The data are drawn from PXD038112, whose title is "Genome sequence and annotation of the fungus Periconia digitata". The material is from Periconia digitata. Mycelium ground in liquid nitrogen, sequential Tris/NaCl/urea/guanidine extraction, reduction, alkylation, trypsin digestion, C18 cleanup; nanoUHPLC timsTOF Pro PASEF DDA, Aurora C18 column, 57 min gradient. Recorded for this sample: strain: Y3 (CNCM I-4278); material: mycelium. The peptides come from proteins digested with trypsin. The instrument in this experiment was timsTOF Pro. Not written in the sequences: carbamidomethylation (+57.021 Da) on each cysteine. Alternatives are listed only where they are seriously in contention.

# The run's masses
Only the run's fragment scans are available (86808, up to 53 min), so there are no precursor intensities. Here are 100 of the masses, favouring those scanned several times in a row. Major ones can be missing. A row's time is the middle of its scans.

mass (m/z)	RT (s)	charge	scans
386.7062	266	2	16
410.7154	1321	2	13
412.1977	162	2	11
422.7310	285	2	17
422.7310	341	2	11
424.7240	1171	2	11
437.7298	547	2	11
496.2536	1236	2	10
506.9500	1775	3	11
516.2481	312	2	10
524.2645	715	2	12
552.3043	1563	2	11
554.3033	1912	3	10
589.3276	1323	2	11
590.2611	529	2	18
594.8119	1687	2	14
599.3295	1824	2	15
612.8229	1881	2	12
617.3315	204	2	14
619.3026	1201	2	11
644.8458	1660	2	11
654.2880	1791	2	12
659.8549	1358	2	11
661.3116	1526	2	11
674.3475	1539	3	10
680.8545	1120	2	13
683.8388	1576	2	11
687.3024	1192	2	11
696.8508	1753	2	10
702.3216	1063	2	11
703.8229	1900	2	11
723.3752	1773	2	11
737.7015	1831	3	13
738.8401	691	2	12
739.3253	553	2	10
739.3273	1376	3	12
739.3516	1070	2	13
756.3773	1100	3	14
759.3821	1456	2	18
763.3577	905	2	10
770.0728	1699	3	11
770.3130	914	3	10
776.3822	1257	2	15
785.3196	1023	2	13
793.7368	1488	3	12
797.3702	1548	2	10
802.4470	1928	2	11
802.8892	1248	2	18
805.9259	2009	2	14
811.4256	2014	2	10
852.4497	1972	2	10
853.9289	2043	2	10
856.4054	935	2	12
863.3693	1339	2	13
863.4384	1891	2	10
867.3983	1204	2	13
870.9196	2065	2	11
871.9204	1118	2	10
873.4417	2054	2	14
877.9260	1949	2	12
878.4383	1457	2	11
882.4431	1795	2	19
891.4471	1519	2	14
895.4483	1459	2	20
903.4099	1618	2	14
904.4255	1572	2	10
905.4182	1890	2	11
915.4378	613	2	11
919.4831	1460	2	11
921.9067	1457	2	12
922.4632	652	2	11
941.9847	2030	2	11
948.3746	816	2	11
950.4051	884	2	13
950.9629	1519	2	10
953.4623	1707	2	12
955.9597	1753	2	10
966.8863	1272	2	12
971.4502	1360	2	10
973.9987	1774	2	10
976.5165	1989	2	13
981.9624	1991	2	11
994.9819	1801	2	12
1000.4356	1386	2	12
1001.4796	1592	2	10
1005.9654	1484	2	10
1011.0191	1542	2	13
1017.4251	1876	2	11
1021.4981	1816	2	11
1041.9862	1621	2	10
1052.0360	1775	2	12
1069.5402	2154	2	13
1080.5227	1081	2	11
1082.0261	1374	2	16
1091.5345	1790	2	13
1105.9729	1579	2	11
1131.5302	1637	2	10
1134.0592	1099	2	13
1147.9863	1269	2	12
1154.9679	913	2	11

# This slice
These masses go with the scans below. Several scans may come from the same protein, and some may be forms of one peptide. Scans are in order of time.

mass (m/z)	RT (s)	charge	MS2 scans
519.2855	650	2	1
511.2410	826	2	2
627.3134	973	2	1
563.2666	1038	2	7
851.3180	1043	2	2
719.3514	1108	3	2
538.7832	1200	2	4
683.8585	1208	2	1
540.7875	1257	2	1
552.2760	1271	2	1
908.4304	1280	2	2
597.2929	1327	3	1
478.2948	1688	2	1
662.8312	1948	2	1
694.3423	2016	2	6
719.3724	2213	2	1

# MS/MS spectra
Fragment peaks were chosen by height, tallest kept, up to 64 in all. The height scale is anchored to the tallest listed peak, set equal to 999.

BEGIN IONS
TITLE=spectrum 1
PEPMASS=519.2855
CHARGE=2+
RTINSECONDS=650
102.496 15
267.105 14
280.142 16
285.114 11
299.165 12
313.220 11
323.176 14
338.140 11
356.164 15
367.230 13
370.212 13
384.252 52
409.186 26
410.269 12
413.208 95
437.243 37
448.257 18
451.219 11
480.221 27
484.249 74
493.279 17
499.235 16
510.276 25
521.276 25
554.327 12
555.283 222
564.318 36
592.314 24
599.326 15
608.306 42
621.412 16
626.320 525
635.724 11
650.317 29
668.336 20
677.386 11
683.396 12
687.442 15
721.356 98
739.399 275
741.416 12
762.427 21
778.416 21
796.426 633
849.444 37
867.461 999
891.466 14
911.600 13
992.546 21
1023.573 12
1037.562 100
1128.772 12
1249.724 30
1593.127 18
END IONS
Explained peaks:
413.21 → y3+ +HEK
484.25 → y4+ +A
555.28 → y5+ +A
626.32 → y6+ +A
739.40 → y7+ +L
370.21 → y7++
796.43 → y8+ +G
867.46 → y9+ +A
299.17 → b4+
554.33 → b7+ +LAA
762.43 → b9+ +AH
891.47 → b10+ +E
608.31 → y6-H2O+
778.42 → y8-H2O+
849.44 → y9-H2O+
510.28 → prec-H2O++
1037.56 → prec+
267.11 → int(HE)
Call: GIAGLAAAHEK
Assignment confidence: confident
Source protein: Ran GTPase activating protein 1 (PDIGIT_LOCUS4587, A0A9W4UC40)

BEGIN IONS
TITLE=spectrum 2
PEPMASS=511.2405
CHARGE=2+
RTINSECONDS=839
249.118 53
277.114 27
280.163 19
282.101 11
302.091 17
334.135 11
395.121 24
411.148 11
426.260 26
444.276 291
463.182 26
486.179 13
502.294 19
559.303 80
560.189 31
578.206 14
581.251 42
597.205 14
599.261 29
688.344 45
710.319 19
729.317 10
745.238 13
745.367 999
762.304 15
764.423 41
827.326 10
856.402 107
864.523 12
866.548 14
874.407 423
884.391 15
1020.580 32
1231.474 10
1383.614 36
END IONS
Explained peaks:
444.28 → y4+
559.30 → y5+ +D
280.16 → y5++
688.34 → y6+ +E
745.37 → y7+ +G
874.41 → y8+ +E
277.11 → b2+ +FE
334.14 → b3+ +G
463.18 → b4+ +E
578.21 → b5+ +D
762.30 → b7+ +PS
426.26 → y4-H2O+
856.40 → y8-H2O+
560.19 → b5-H2O+
249.12 → a2+
Call: FEGEDPSIK
Assignment confidence: confident
Source protein: Ran GTPase activating protein 1 (PDIGIT_LOCUS4587, A0A9W4UC40)

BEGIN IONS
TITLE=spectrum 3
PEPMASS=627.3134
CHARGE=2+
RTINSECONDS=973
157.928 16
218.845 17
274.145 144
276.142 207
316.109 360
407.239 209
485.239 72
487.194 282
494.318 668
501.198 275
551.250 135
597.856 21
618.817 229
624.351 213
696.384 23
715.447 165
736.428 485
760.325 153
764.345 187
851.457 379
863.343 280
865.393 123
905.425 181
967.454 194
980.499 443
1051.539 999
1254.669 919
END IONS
Explained peaks:
494.32 → y4+
736.43 → y6+ +IE
851.46 → y7+ +D
980.50 → y8+ +E
1051.54 → y9+ +A
274.15 → b3+ +TTA
760.33 → b7+
618.82 → prec-NH3++
Call: TTAEDIEPHLK
Assignment confidence: confident
Source protein: Ran GTPase activating protein 1 (PDIGIT_LOCUS4587, A0A9W4UC40)

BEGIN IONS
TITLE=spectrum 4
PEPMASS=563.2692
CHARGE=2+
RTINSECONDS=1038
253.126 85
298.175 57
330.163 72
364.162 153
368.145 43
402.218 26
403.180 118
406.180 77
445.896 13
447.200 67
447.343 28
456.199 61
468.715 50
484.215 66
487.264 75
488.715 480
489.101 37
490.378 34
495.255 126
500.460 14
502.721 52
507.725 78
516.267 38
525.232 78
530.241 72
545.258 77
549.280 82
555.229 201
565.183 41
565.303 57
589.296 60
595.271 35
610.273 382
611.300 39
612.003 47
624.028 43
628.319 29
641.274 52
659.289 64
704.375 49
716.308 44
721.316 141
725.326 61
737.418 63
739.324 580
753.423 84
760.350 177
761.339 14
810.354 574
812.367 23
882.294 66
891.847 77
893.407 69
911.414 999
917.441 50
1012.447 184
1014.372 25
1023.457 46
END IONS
Explained peaks:
253.13 → y2+ +PH
495.26 → y4+ +IE
610.27 → y5+ +D
739.32 → y6+ +E
810.35 → y7+ +A
911.41 → y8+ +T
456.20 → y8++
1012.45 → y9+ +T
516.27 → b5+
364.16 → y3-H2O+
721.32 → y6-H2O+
893.41 → y8-H2O+
447.20 → y8-H2O++
298.18 → b3-H2O+
403.18 → int(TTAE)
Call: LTTAEDIEPH
Assignment confidence: confident
Source protein: Ran GTPase activating protein 1 (PDIGIT_LOCUS4587, A0A9W4UC40)

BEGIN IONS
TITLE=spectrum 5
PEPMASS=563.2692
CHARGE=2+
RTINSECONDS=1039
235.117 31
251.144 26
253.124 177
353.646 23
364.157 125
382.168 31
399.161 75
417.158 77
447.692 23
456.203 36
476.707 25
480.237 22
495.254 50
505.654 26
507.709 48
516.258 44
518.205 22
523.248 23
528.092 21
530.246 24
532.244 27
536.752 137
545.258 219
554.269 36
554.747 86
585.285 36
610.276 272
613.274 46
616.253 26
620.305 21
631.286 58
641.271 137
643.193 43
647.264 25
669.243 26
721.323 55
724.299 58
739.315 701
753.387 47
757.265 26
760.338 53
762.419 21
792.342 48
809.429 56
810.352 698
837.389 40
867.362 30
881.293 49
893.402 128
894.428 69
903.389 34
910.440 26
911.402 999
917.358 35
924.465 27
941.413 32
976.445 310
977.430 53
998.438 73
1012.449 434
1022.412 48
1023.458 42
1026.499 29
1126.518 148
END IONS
The same precursor as scan 4 and at about the same time. Recurring here: scan 4's y2+, y4+, y5+, y6+, y7+, y8+, y8++ and y9+.
Explained peaks:
253.12 → y2+ +PH
382.17 → y3+ +E
495.25 → y4+ +I
610.28 → y5+ +D
739.32 → y6+ +E
810.35 → y7+ +A
911.40 → y8+ +T
456.20 → y8++
1012.45 → y9+ +T
516.26 → b5+
631.29 → b6+ +D
235.12 → y2-H2O+
364.16 → y3-H2O+
792.34 → y7-H2O+
613.27 → b6-H2O+
554.27 → prec-H2O++
554.75 → prec-NH3++
417.16 → int(TAED)
Call: LTTAEDIEPH
Assignment confidence: confident
Source protein: Ran GTPase activating protein 1 (PDIGIT_LOCUS4587, A0A9W4UC40)

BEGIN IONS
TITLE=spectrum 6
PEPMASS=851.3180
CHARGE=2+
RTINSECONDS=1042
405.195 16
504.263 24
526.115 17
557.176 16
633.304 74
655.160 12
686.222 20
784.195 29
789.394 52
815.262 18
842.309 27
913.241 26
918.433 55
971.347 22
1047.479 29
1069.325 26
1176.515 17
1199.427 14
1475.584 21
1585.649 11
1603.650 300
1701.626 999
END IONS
Explained peaks:
405.20 → y3+ +EEK
504.26 → y4+ +V
633.30 → y5+ +E
789.39 → y7+ +GV
918.43 → y8+ +E
1047.48 → y9+ +E
1176.52 → y10+ +E
526.12 → b5+
655.16 → b6+ +E
784.20 → b7+ +E
913.24 → b8+ +E
1069.33 → b10+ +GV
1475.58 → y13-H3PO4+
557.18 → b6-H3PO4+
686.22 → b7-H3PO4+
815.26 → b8-H3PO4+
971.35 → b10-H3PO4+
842.31 → prec-H2O++
1701.63 → prec+
Call: AGS(ph)DDEEEGVEVEEK
Assignment confidence: probable
Source protein: Ran GTPase activating protein 1 (PDIGIT_LOCUS4587, A0A9W4UC40)

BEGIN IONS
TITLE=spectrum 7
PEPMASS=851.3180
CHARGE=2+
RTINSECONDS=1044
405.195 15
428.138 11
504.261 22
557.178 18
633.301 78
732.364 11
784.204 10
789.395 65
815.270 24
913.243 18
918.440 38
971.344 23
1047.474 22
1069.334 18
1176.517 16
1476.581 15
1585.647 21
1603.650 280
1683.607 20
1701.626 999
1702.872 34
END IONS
Same precursor as scan 6 and at about the same time. The peaks in common include that scan's b10+, y3+, y4+, y5+, y7+, y8+, y9+ and y10+.
Explained peaks:
405.20 → y3+ +EEK
504.26 → y4+ +V
633.30 → y5+ +E
732.36 → y6+ +V
789.40 → y7+ +G
918.44 → y8+ +E
1047.47 → y9+ +E
1176.52 → y10+ +E
784.20 → b7+
913.24 → b8+ +E
1069.33 → b10+ +GV
428.14 → b5-H3PO4+
557.18 → b6-H3PO4+
815.27 → b8-H3PO4+
971.34 → b10-H3PO4+
1701.63 → prec+
Call: AGS(ph)DDEEEGVEVEEK
Assignment confidence: probable
Source protein: Ran GTPase activating protein 1 (PDIGIT_LOCUS4587, A0A9W4UC40)

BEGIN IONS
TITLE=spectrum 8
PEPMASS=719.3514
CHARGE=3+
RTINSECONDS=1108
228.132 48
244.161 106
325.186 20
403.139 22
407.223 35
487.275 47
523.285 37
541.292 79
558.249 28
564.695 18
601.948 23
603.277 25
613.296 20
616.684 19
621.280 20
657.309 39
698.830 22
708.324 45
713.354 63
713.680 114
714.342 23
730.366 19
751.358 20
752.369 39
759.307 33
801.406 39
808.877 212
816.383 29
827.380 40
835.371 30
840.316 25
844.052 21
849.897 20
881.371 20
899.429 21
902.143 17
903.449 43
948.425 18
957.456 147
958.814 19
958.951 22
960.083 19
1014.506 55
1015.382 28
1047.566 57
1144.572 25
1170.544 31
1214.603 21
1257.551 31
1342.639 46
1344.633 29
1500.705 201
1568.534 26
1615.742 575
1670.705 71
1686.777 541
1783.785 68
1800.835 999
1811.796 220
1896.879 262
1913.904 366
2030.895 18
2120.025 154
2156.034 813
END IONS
Explained peaks:
244.16 → y2+ +PK
487.28 → y4+ +KD
730.37 → y6+ +QD
801.41 → y7+ +A
1014.51 → y9+ +NV
1342.64 → y12+ +EAQ
1500.71 → y14+ +SA
1615.74 → y15+ +D
1686.78 → y16+ +A
1800.84 → y17+ +N
1913.90 → y18+ +I
957.46 → y18++
541.29 → b5+
899.43 → b17++
698.83 → y13-NH3++
835.37 → y16-NH3++
1783.79 → y17-NH3+
1896.88 → y18-NH3+
523.29 → b5-H2O+
948.43 → b18-NH3++
713.35 → prec-H2O+++
713.68 → prec-NH3+++
2156.03 → prec+
228.13 → int(IN)
403.14 → int(DSAE)
Call: ELINADSAEAQNVAQDKDPK
Assignment confidence: confident
Source protein: Ran GTPase activating protein 1 (PDIGIT_LOCUS4587, A0A9W4UC40)

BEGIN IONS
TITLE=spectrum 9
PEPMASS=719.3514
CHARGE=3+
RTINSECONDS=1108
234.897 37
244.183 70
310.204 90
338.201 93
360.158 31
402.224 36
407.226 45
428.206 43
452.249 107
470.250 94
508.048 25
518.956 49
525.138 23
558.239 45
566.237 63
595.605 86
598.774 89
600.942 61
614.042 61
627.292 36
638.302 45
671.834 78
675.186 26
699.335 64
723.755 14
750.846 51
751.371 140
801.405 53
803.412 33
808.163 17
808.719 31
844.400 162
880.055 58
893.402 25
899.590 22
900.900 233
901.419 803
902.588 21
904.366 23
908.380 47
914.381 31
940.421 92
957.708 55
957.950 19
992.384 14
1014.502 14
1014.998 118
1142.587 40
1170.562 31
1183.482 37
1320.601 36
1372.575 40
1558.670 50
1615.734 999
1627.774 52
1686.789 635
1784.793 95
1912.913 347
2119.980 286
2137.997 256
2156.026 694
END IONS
Same precursor as scan 8 and at about the same time. The peaks in common include scan 8's y7+, y9+, y15+ and y16+.
Explained peaks:
801.41 → y7+
1014.50 → y9+ +NV
1142.59 → y10+ +Q
671.83 → y12++ +EA
1615.73 → y15+ +DSA
1686.79 → y16+ +A
1912.91 → b18+
338.20 → b3-H2O+
452.25 → b4-H2O+
638.30 → b6-H2O+
Call: ELINADSAEAQNVAQDKDPK
Assignment confidence: probable
Source protein: Ran GTPase activating protein 1 (PDIGIT_LOCUS4587, A0A9W4UC40)

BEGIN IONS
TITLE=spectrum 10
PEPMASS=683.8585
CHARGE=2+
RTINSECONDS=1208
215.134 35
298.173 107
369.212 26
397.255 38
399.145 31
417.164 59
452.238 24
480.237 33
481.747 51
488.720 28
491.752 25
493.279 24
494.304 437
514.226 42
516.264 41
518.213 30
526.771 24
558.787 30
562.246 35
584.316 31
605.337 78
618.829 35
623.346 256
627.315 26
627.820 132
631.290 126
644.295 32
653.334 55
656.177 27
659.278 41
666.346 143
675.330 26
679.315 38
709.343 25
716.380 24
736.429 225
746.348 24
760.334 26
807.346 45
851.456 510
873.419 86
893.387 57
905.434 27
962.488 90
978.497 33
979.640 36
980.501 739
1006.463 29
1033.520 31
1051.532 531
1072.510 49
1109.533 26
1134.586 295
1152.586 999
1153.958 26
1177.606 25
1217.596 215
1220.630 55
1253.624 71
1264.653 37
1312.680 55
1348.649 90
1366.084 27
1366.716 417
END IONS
Relative to scan 3, this peptide measures about 113.09 Da heavier. The peaks in common include scan 3's y6+, y7+, y8+ and y9+. Shifted by that mass: that scan's b7+ to 873.42 (b8+ here).
Explained peaks:
397.26 → y3+ +HLK
494.30 → y4+ +P
623.35 → y5+ +E
736.43 → y6+ +I
851.46 → y7+ +D
980.50 → y8+ +E
1051.53 → y9+ +A
1152.59 → y10+ +T
1253.62 → y11+ +T
627.32 → y11++
215.13 → b2+ +LT
516.26 → b5+ +TAE
631.29 → b6+ +D
873.42 → b8+ +IE
1220.63 → b11+ +PHL
605.34 → y5-H2O+
962.49 → y8-H2O+
481.75 → y8-H2O++
1033.52 → y9-H2O+
1134.59 → y10-H2O+
298.17 → b3-H2O+
369.21 → b4-H2O+
1366.72 → prec+
Call: LTTAEDIEPHLK
Assignment confidence: confident
Source protein: Ran GTPase activating protein 1 (PDIGIT_LOCUS4587, A0A9W4UC40)

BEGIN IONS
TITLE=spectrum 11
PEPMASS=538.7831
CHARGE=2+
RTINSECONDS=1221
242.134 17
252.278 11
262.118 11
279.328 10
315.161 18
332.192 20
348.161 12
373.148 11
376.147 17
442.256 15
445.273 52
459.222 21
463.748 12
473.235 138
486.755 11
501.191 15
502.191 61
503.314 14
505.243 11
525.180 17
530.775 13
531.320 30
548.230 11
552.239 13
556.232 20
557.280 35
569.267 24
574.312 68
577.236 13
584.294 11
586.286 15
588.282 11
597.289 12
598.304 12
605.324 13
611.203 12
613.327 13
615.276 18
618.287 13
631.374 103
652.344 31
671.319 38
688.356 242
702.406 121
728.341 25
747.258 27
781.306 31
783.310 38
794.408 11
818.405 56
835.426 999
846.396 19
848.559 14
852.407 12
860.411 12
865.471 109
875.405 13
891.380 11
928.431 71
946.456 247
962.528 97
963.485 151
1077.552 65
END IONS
Explained peaks:
332.19 → y3+ +NAK
445.27 → y4+ +I
574.31 → y5+ +E
688.36 → y6+ +N
835.43 → y7+ +F
963.49 → y8+ +Q
315.16 → y3-NH3+
557.28 → y5-NH3+
818.41 → y7-NH3+
946.46 → y8-NH3+
473.24 → y8-H2O++
615.28 → b5-NH3+
262.12 → int(FN)
Call: LQFNEINAK
Assignment confidence: confident
Source protein: Ran GTPase activating protein 1 (PDIGIT_LOCUS4587, A0A9W4UC40)

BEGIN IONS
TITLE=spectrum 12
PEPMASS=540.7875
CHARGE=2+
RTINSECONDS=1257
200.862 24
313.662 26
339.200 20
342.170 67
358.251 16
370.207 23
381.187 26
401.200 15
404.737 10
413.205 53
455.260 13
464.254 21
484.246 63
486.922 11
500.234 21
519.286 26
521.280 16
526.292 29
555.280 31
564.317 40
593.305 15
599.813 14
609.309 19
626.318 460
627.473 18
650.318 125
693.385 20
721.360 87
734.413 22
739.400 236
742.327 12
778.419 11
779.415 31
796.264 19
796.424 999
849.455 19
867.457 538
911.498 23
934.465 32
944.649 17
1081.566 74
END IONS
Compared with scan 1, this peptide measures about 43.00 Da heavier. Shared peaks include scan 1's y3+, y4+, y5+, y6+, y7+, y7++, y8+ and y9+. Shifted by that mass: scan 1's b4+ to 342.17, b10+ to 934.47.
Explained peaks:
413.21 → y3+ +HEK
484.25 → y4+ +A
555.28 → y5+ +A
626.32 → y6+ +A
313.66 → y6++
739.40 → y7+ +L
370.21 → y7++
796.42 → y8+ +G
867.46 → y9+ +A
342.17 → b4+
455.26 → b5+ +L
526.29 → b6+ +A
934.47 → b10+
778.42 → y8-H2O+
849.46 → y9-H2O+
Call: (carb)-GIAGLAAAHEK
Assignment confidence: probable
Source protein: Ran GTPase activating protein 1 (PDIGIT_LOCUS4587, A0A9W4UC40)

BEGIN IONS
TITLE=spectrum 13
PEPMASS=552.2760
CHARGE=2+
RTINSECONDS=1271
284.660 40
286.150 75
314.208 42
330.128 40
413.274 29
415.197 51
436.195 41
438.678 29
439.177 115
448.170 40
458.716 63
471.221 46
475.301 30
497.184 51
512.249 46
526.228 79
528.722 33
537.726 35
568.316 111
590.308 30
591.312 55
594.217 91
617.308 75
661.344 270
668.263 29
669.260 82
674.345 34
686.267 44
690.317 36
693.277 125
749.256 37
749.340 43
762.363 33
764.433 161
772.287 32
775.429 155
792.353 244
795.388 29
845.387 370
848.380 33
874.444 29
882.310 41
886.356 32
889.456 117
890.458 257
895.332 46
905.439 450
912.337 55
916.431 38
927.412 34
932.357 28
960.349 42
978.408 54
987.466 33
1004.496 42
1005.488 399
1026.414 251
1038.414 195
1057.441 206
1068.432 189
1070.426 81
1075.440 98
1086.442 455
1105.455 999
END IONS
Explained peaks:
590.31 → y5+
661.34 → y6+ +A
889.46 → y8+ +DL
1004.50 → y9+ +D
330.13 → b3+ +VDD
987.47 → y9-NH3+
Call: VDDLADQLSK
Assignment confidence: likely
Source protein: Ran GTPase activating protein 1 (PDIGIT_LOCUS4587, A0A9W4UC40), if the peptide is right

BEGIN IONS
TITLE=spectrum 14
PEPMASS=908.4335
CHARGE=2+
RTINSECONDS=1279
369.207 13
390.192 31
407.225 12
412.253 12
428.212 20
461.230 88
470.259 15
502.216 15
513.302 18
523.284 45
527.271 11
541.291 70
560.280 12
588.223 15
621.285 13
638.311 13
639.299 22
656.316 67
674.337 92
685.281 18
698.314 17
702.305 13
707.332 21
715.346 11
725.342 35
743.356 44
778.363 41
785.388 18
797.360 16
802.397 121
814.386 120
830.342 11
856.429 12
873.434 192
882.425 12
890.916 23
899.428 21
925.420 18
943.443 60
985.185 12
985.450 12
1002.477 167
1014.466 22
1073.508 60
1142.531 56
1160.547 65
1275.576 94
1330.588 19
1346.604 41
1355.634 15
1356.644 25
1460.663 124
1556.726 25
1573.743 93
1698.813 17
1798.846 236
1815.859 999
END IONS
Against scan 8, this peptide measures about 340.18 Da lighter. The peaks in common include scan 8's b5+. Shifted by that mass: that scan's y6+ to 390.19 (y3+ here), y7+ to 461.23 (y4+ here), y9+ to 674.34 (y6+ here), y12+ to 1002.48 (y9+ here), y14+ to 1160.55 (y11+ here).
Explained peaks:
390.19 → y3+ +QDK
461.23 → y4+ +A
674.34 → y6+ +NV
802.40 → y7+ +Q
873.43 → y8+ +A
1002.48 → y9+ +E
1073.51 → y10+ +A
1160.55 → y11+ +S
1275.58 → y12+ +D
1346.60 → y13+ +A
1460.66 → y14+ +N
1573.74 → y15+ +I
470.26 → b4+
541.29 → b5+ +A
656.32 → b6+ +D
743.36 → b7+ +S
814.39 → b8+ +A
943.44 → b9+ +E
1014.47 → b10+ +A
1142.53 → b11+ +Q
1355.63 → b13+ +NV
785.39 → y7-NH3+
856.43 → y8-NH3+
428.21 → y8-H2O++
985.45 → y9-NH3+
1556.73 → y15-NH3+
778.36 → y15-H2O++
523.28 → b5-H2O+
638.31 → b6-H2O+
639.30 → b6-NH3+
725.34 → b7-H2O+
797.36 → b8-NH3+
925.42 → b9-H2O+
513.30 → a5+
899.43 → prec-H2O++
1815.86 → prec+
412.25 → int(LINA)
Call: ELINADSAEAQNVAQDK
Assignment confidence: confident
Source protein: Ran GTPase activating protein 1 (PDIGIT_LOCUS4587, A0A9W4UC40)

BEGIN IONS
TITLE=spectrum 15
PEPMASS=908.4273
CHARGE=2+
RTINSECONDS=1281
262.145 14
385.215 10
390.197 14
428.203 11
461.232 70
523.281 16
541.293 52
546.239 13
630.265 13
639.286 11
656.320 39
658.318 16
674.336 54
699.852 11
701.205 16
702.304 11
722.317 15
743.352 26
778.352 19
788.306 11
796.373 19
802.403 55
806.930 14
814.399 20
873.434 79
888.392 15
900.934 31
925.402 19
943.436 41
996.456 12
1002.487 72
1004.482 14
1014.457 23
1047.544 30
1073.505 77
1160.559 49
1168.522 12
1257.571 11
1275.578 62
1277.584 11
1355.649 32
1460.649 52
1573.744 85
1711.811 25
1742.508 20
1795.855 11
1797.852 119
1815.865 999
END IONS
Same precursor as scan 14 and at about the same time. The peaks in common include scan 14's y7+, y8+, y9+, y10+, y11+, y12+, y14+ and y15+.
Explained peaks:
262.15 → y2+ +DK
390.20 → y3+ +Q
461.23 → y4+ +A
674.34 → y6+ +NV
802.40 → y7+ +Q
873.43 → y8+ +A
1002.49 → y9+ +E
1073.51 → y10+ +A
1160.56 → y11+ +S
1275.58 → y12+ +D
1460.65 → y14+ +NA
1573.74 → y15+ +I
541.29 → b5+
656.32 → b6+ +D
743.35 → b7+ +S
814.40 → b8+ +A
943.44 → b9+ +E
1014.46 → b10+ +A
1355.65 → b13+ +QNV
1257.57 → y12-H2O+
722.32 → y14-NH3++
523.28 → b5-H2O+
639.29 → b6-NH3+
796.37 → b8-H2O+
996.46 → b10-H2O+
1815.87 → prec+
Call: ELINADSAEAQNVAQDK
Assignment confidence: confident
Source protein: Ran GTPase activating protein 1 (PDIGIT_LOCUS4587, A0A9W4UC40)

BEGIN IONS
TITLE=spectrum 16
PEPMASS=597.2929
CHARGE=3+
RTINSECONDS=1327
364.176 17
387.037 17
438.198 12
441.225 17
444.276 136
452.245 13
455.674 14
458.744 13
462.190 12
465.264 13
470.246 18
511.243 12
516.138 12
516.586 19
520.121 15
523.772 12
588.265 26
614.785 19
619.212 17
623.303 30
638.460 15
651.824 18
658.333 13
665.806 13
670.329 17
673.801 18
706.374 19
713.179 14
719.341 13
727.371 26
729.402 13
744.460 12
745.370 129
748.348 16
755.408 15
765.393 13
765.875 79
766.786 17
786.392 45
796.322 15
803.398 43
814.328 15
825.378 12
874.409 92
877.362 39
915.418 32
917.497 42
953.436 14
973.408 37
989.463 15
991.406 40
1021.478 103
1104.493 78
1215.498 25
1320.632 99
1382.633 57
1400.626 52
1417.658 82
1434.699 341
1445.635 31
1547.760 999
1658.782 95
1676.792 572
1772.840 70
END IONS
Relative to scan 2, the neutral mass is about 768.39 Da heavier. Shared peaks include that scan's y4+, y7+ and y8+.
Explained peaks:
444.28 → y4+
745.37 → y7+ +GED
874.41 → y8+ +E
1021.48 → y9+ +F
511.24 → y9++
1320.63 → y12+ +GNK
1547.76 → y14+ +LN
1676.79 → y15+ +E
458.74 → b8++
673.80 → b12++
670.33 → y6-H2O+
651.82 → y12-H2O++
1417.66 → y13-NH3+
765.88 → y14-NH3++
1658.78 → y15-H2O+
452.25 → b4-H2O+
623.30 → b6-H2O+
Call: IELNGNKFEGEDPSIK
Assignment confidence: confident
Source protein: Ran GTPase activating protein 1 (PDIGIT_LOCUS4587, A0A9W4UC40)

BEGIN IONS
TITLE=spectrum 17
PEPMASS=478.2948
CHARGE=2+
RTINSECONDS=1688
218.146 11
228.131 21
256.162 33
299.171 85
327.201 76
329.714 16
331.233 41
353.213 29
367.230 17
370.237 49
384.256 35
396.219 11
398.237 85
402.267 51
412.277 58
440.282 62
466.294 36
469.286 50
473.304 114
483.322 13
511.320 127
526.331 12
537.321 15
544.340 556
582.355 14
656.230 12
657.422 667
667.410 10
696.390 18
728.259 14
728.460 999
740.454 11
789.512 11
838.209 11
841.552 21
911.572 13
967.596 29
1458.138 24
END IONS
Explained peaks:
218.15 → y2+ +AK
331.23 → y3+ +L
402.27 → y4+ +A
473.30 → y5+ +A
544.34 → y6+ +A
657.42 → y7+ +L
728.46 → y8+ +A
841.55 → y9+ +I
228.13 → b3+ +GGI
299.17 → b4+ +A
384.26 → y4-H2O+
469.29 → prec-H2O++
256.16 → int(ALA)
327.20 → int(ALAA)
Call: GGIALAAALAK
Assignment confidence: confident
Source protein: Ran GTPase activating protein 1 (PDIGIT_LOCUS4587, A0A9W4UC40)

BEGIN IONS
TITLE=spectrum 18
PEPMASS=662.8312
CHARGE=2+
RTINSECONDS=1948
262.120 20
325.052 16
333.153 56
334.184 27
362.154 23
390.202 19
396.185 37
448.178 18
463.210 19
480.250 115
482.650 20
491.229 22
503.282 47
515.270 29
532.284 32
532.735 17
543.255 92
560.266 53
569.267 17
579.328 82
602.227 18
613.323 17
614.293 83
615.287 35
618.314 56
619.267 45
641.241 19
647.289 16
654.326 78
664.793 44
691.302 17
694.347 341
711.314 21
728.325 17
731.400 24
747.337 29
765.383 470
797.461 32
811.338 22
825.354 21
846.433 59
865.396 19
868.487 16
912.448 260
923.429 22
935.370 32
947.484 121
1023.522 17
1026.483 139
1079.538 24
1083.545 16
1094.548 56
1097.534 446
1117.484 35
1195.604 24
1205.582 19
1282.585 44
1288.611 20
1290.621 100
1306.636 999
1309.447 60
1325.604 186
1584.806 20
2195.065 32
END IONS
Explained peaks:
480.25 → y4+
579.33 → y5+ +V
694.35 → y6+ +D
765.38 → y7+ +A
912.45 → y8+ +F
1026.48 → y9+ +N
1097.53 → y10+ +A
1079.54 → y10-H2O+
396.19 → b4-NH3+
543.26 → b5-NH3+
614.29 → b6-NH3+
728.33 → b7-H2O+
654.33 → prec-NH3++
333.15 → int(ANF)
448.18 → int(NFAD)
Call: QVANFADVFTGR
Assignment confidence: confident
Source protein: Ran GTPase activating protein 1 (PDIGIT_LOCUS4587, A0A9W4UC40)

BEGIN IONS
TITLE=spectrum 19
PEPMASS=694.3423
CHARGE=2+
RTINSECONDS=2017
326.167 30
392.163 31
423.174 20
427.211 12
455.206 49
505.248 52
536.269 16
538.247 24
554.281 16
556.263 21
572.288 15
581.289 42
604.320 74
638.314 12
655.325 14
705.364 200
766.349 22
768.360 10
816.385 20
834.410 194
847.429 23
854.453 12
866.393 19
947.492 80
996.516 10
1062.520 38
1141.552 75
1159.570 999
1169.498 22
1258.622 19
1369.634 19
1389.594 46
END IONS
Explained peaks:
392.16 → y3+ +CGR
505.25 → y4+ +I
604.32 → y5+ +V
705.36 → y6+ +T
834.41 → y7+ +E
947.49 → y8+ +L
1062.52 → y9+ +D
1159.57 → y10+ +P
1258.62 → y11+ +V
326.17 → b3+ +EVP
554.28 → b5+ +DL
996.52 → b9+
1141.55 → y10-H2O+
536.27 → b5-H2O+
766.35 → b7-H2O+
655.33 → int(PDLETV)
Call: EVPDLETVICGR
Assignment confidence: confident
Source protein: Ran GTPase activating protein 1 (PDIGIT_LOCUS4587, A0A9W4UC40)

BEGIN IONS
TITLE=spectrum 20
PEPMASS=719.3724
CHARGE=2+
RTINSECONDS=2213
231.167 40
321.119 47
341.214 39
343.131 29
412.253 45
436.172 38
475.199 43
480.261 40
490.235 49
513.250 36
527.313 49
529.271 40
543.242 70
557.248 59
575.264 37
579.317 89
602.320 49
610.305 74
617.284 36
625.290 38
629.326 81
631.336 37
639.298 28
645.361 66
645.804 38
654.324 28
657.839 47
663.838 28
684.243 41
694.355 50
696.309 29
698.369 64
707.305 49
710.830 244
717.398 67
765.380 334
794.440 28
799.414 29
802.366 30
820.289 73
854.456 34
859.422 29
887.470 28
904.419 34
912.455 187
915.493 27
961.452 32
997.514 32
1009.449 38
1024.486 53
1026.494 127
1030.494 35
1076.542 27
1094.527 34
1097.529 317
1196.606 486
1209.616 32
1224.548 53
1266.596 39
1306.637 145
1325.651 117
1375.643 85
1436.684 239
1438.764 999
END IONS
Compared with scan 18, the neutral mass is about 113.08 Da heavier. The peaks in common include that scan's y4+, y5+, y6+, y7+, y8+, y9+ and y10+.
Explained peaks:
480.26 → y4+
579.32 → y5+ +V
694.36 → y6+ +D
765.38 → y7+ +A
912.46 → y8+ +F
1026.49 → y9+ +N
1097.53 → y10+ +A
1196.61 → y11+ +V
341.21 → b3+ +LQV
412.25 → b4+ +A
859.42 → b8+
1009.45 → y9-NH3+
1306.64 → y12-H2O+
654.32 → y12-NH3++
Call: LQVANFADVFTGR
Assignment confidence: confident
Source protein: Ran GTPase activating protein 1 (PDIGIT_LOCUS4587, A0A9W4UC40)

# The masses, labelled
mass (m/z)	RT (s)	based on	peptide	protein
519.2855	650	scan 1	GIAGLAAAHEK	Ran GTPase activating protein 1 (A0A9W4UC40)
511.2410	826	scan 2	FEGEDPSIK	Ran GTPase activating protein 1 (A0A9W4UC40)
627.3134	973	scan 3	TTAEDIEPHLK	Ran GTPase activating protein 1 (A0A9W4UC40)
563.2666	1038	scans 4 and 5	LTTAEDIEPH	Ran GTPase activating protein 1 (A0A9W4UC40)
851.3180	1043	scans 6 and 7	AGS(ph)DDEEEGVEVEEK	Ran GTPase activating protein 1 (A0A9W4UC40)
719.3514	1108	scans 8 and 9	ELINADSAEAQNVAQDKDPK	Ran GTPase activating protein 1 (A0A9W4UC40)
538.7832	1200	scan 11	LQFNEINAK	Ran GTPase activating protein 1 (A0A9W4UC40)
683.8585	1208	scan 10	LTTAEDIEPHLK	Ran GTPase activating protein 1 (A0A9W4UC40)
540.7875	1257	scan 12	(carb)-GIAGLAAAHEK	Ran GTPase activating protein 1 (A0A9W4UC40)
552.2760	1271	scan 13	VDDLADQLSK (uncertain)	Ran GTPase activating protein 1 (A0A9W4UC40), if the peptide is right
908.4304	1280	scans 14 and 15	ELINADSAEAQNVAQDK	Ran GTPase activating protein 1 (A0A9W4UC40)
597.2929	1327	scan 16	IELNGNKFEGEDPSIK	Ran GTPase activating protein 1 (A0A9W4UC40)
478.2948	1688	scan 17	GGIALAAALAK	Ran GTPase activating protein 1 (A0A9W4UC40)
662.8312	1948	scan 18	QVANFADVFTGR	Ran GTPase activating protein 1 (A0A9W4UC40)
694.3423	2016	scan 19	EVPDLETVICGR	Ran GTPase activating protein 1 (A0A9W4UC40)
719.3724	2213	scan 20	LQVANFADVFTGR	Ran GTPase activating protein 1 (A0A9W4UC40)

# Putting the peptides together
- Scans 1, 2, 3, 4, 5, 6, 7, 8, 9, 10, 11, 12, 14, 15, 16, 17, 18, 19 and 20: 14 peptides of Ran GTPase activating protein 1 (PDIGIT_LOCUS4587, A0A9W4UC40). These scans cover residues 16-27, 63-75, 163-174, 266-276, 287-306, 313-328, 377-391 and 395-414 of its 428 residues. Scan 13 may belong here too.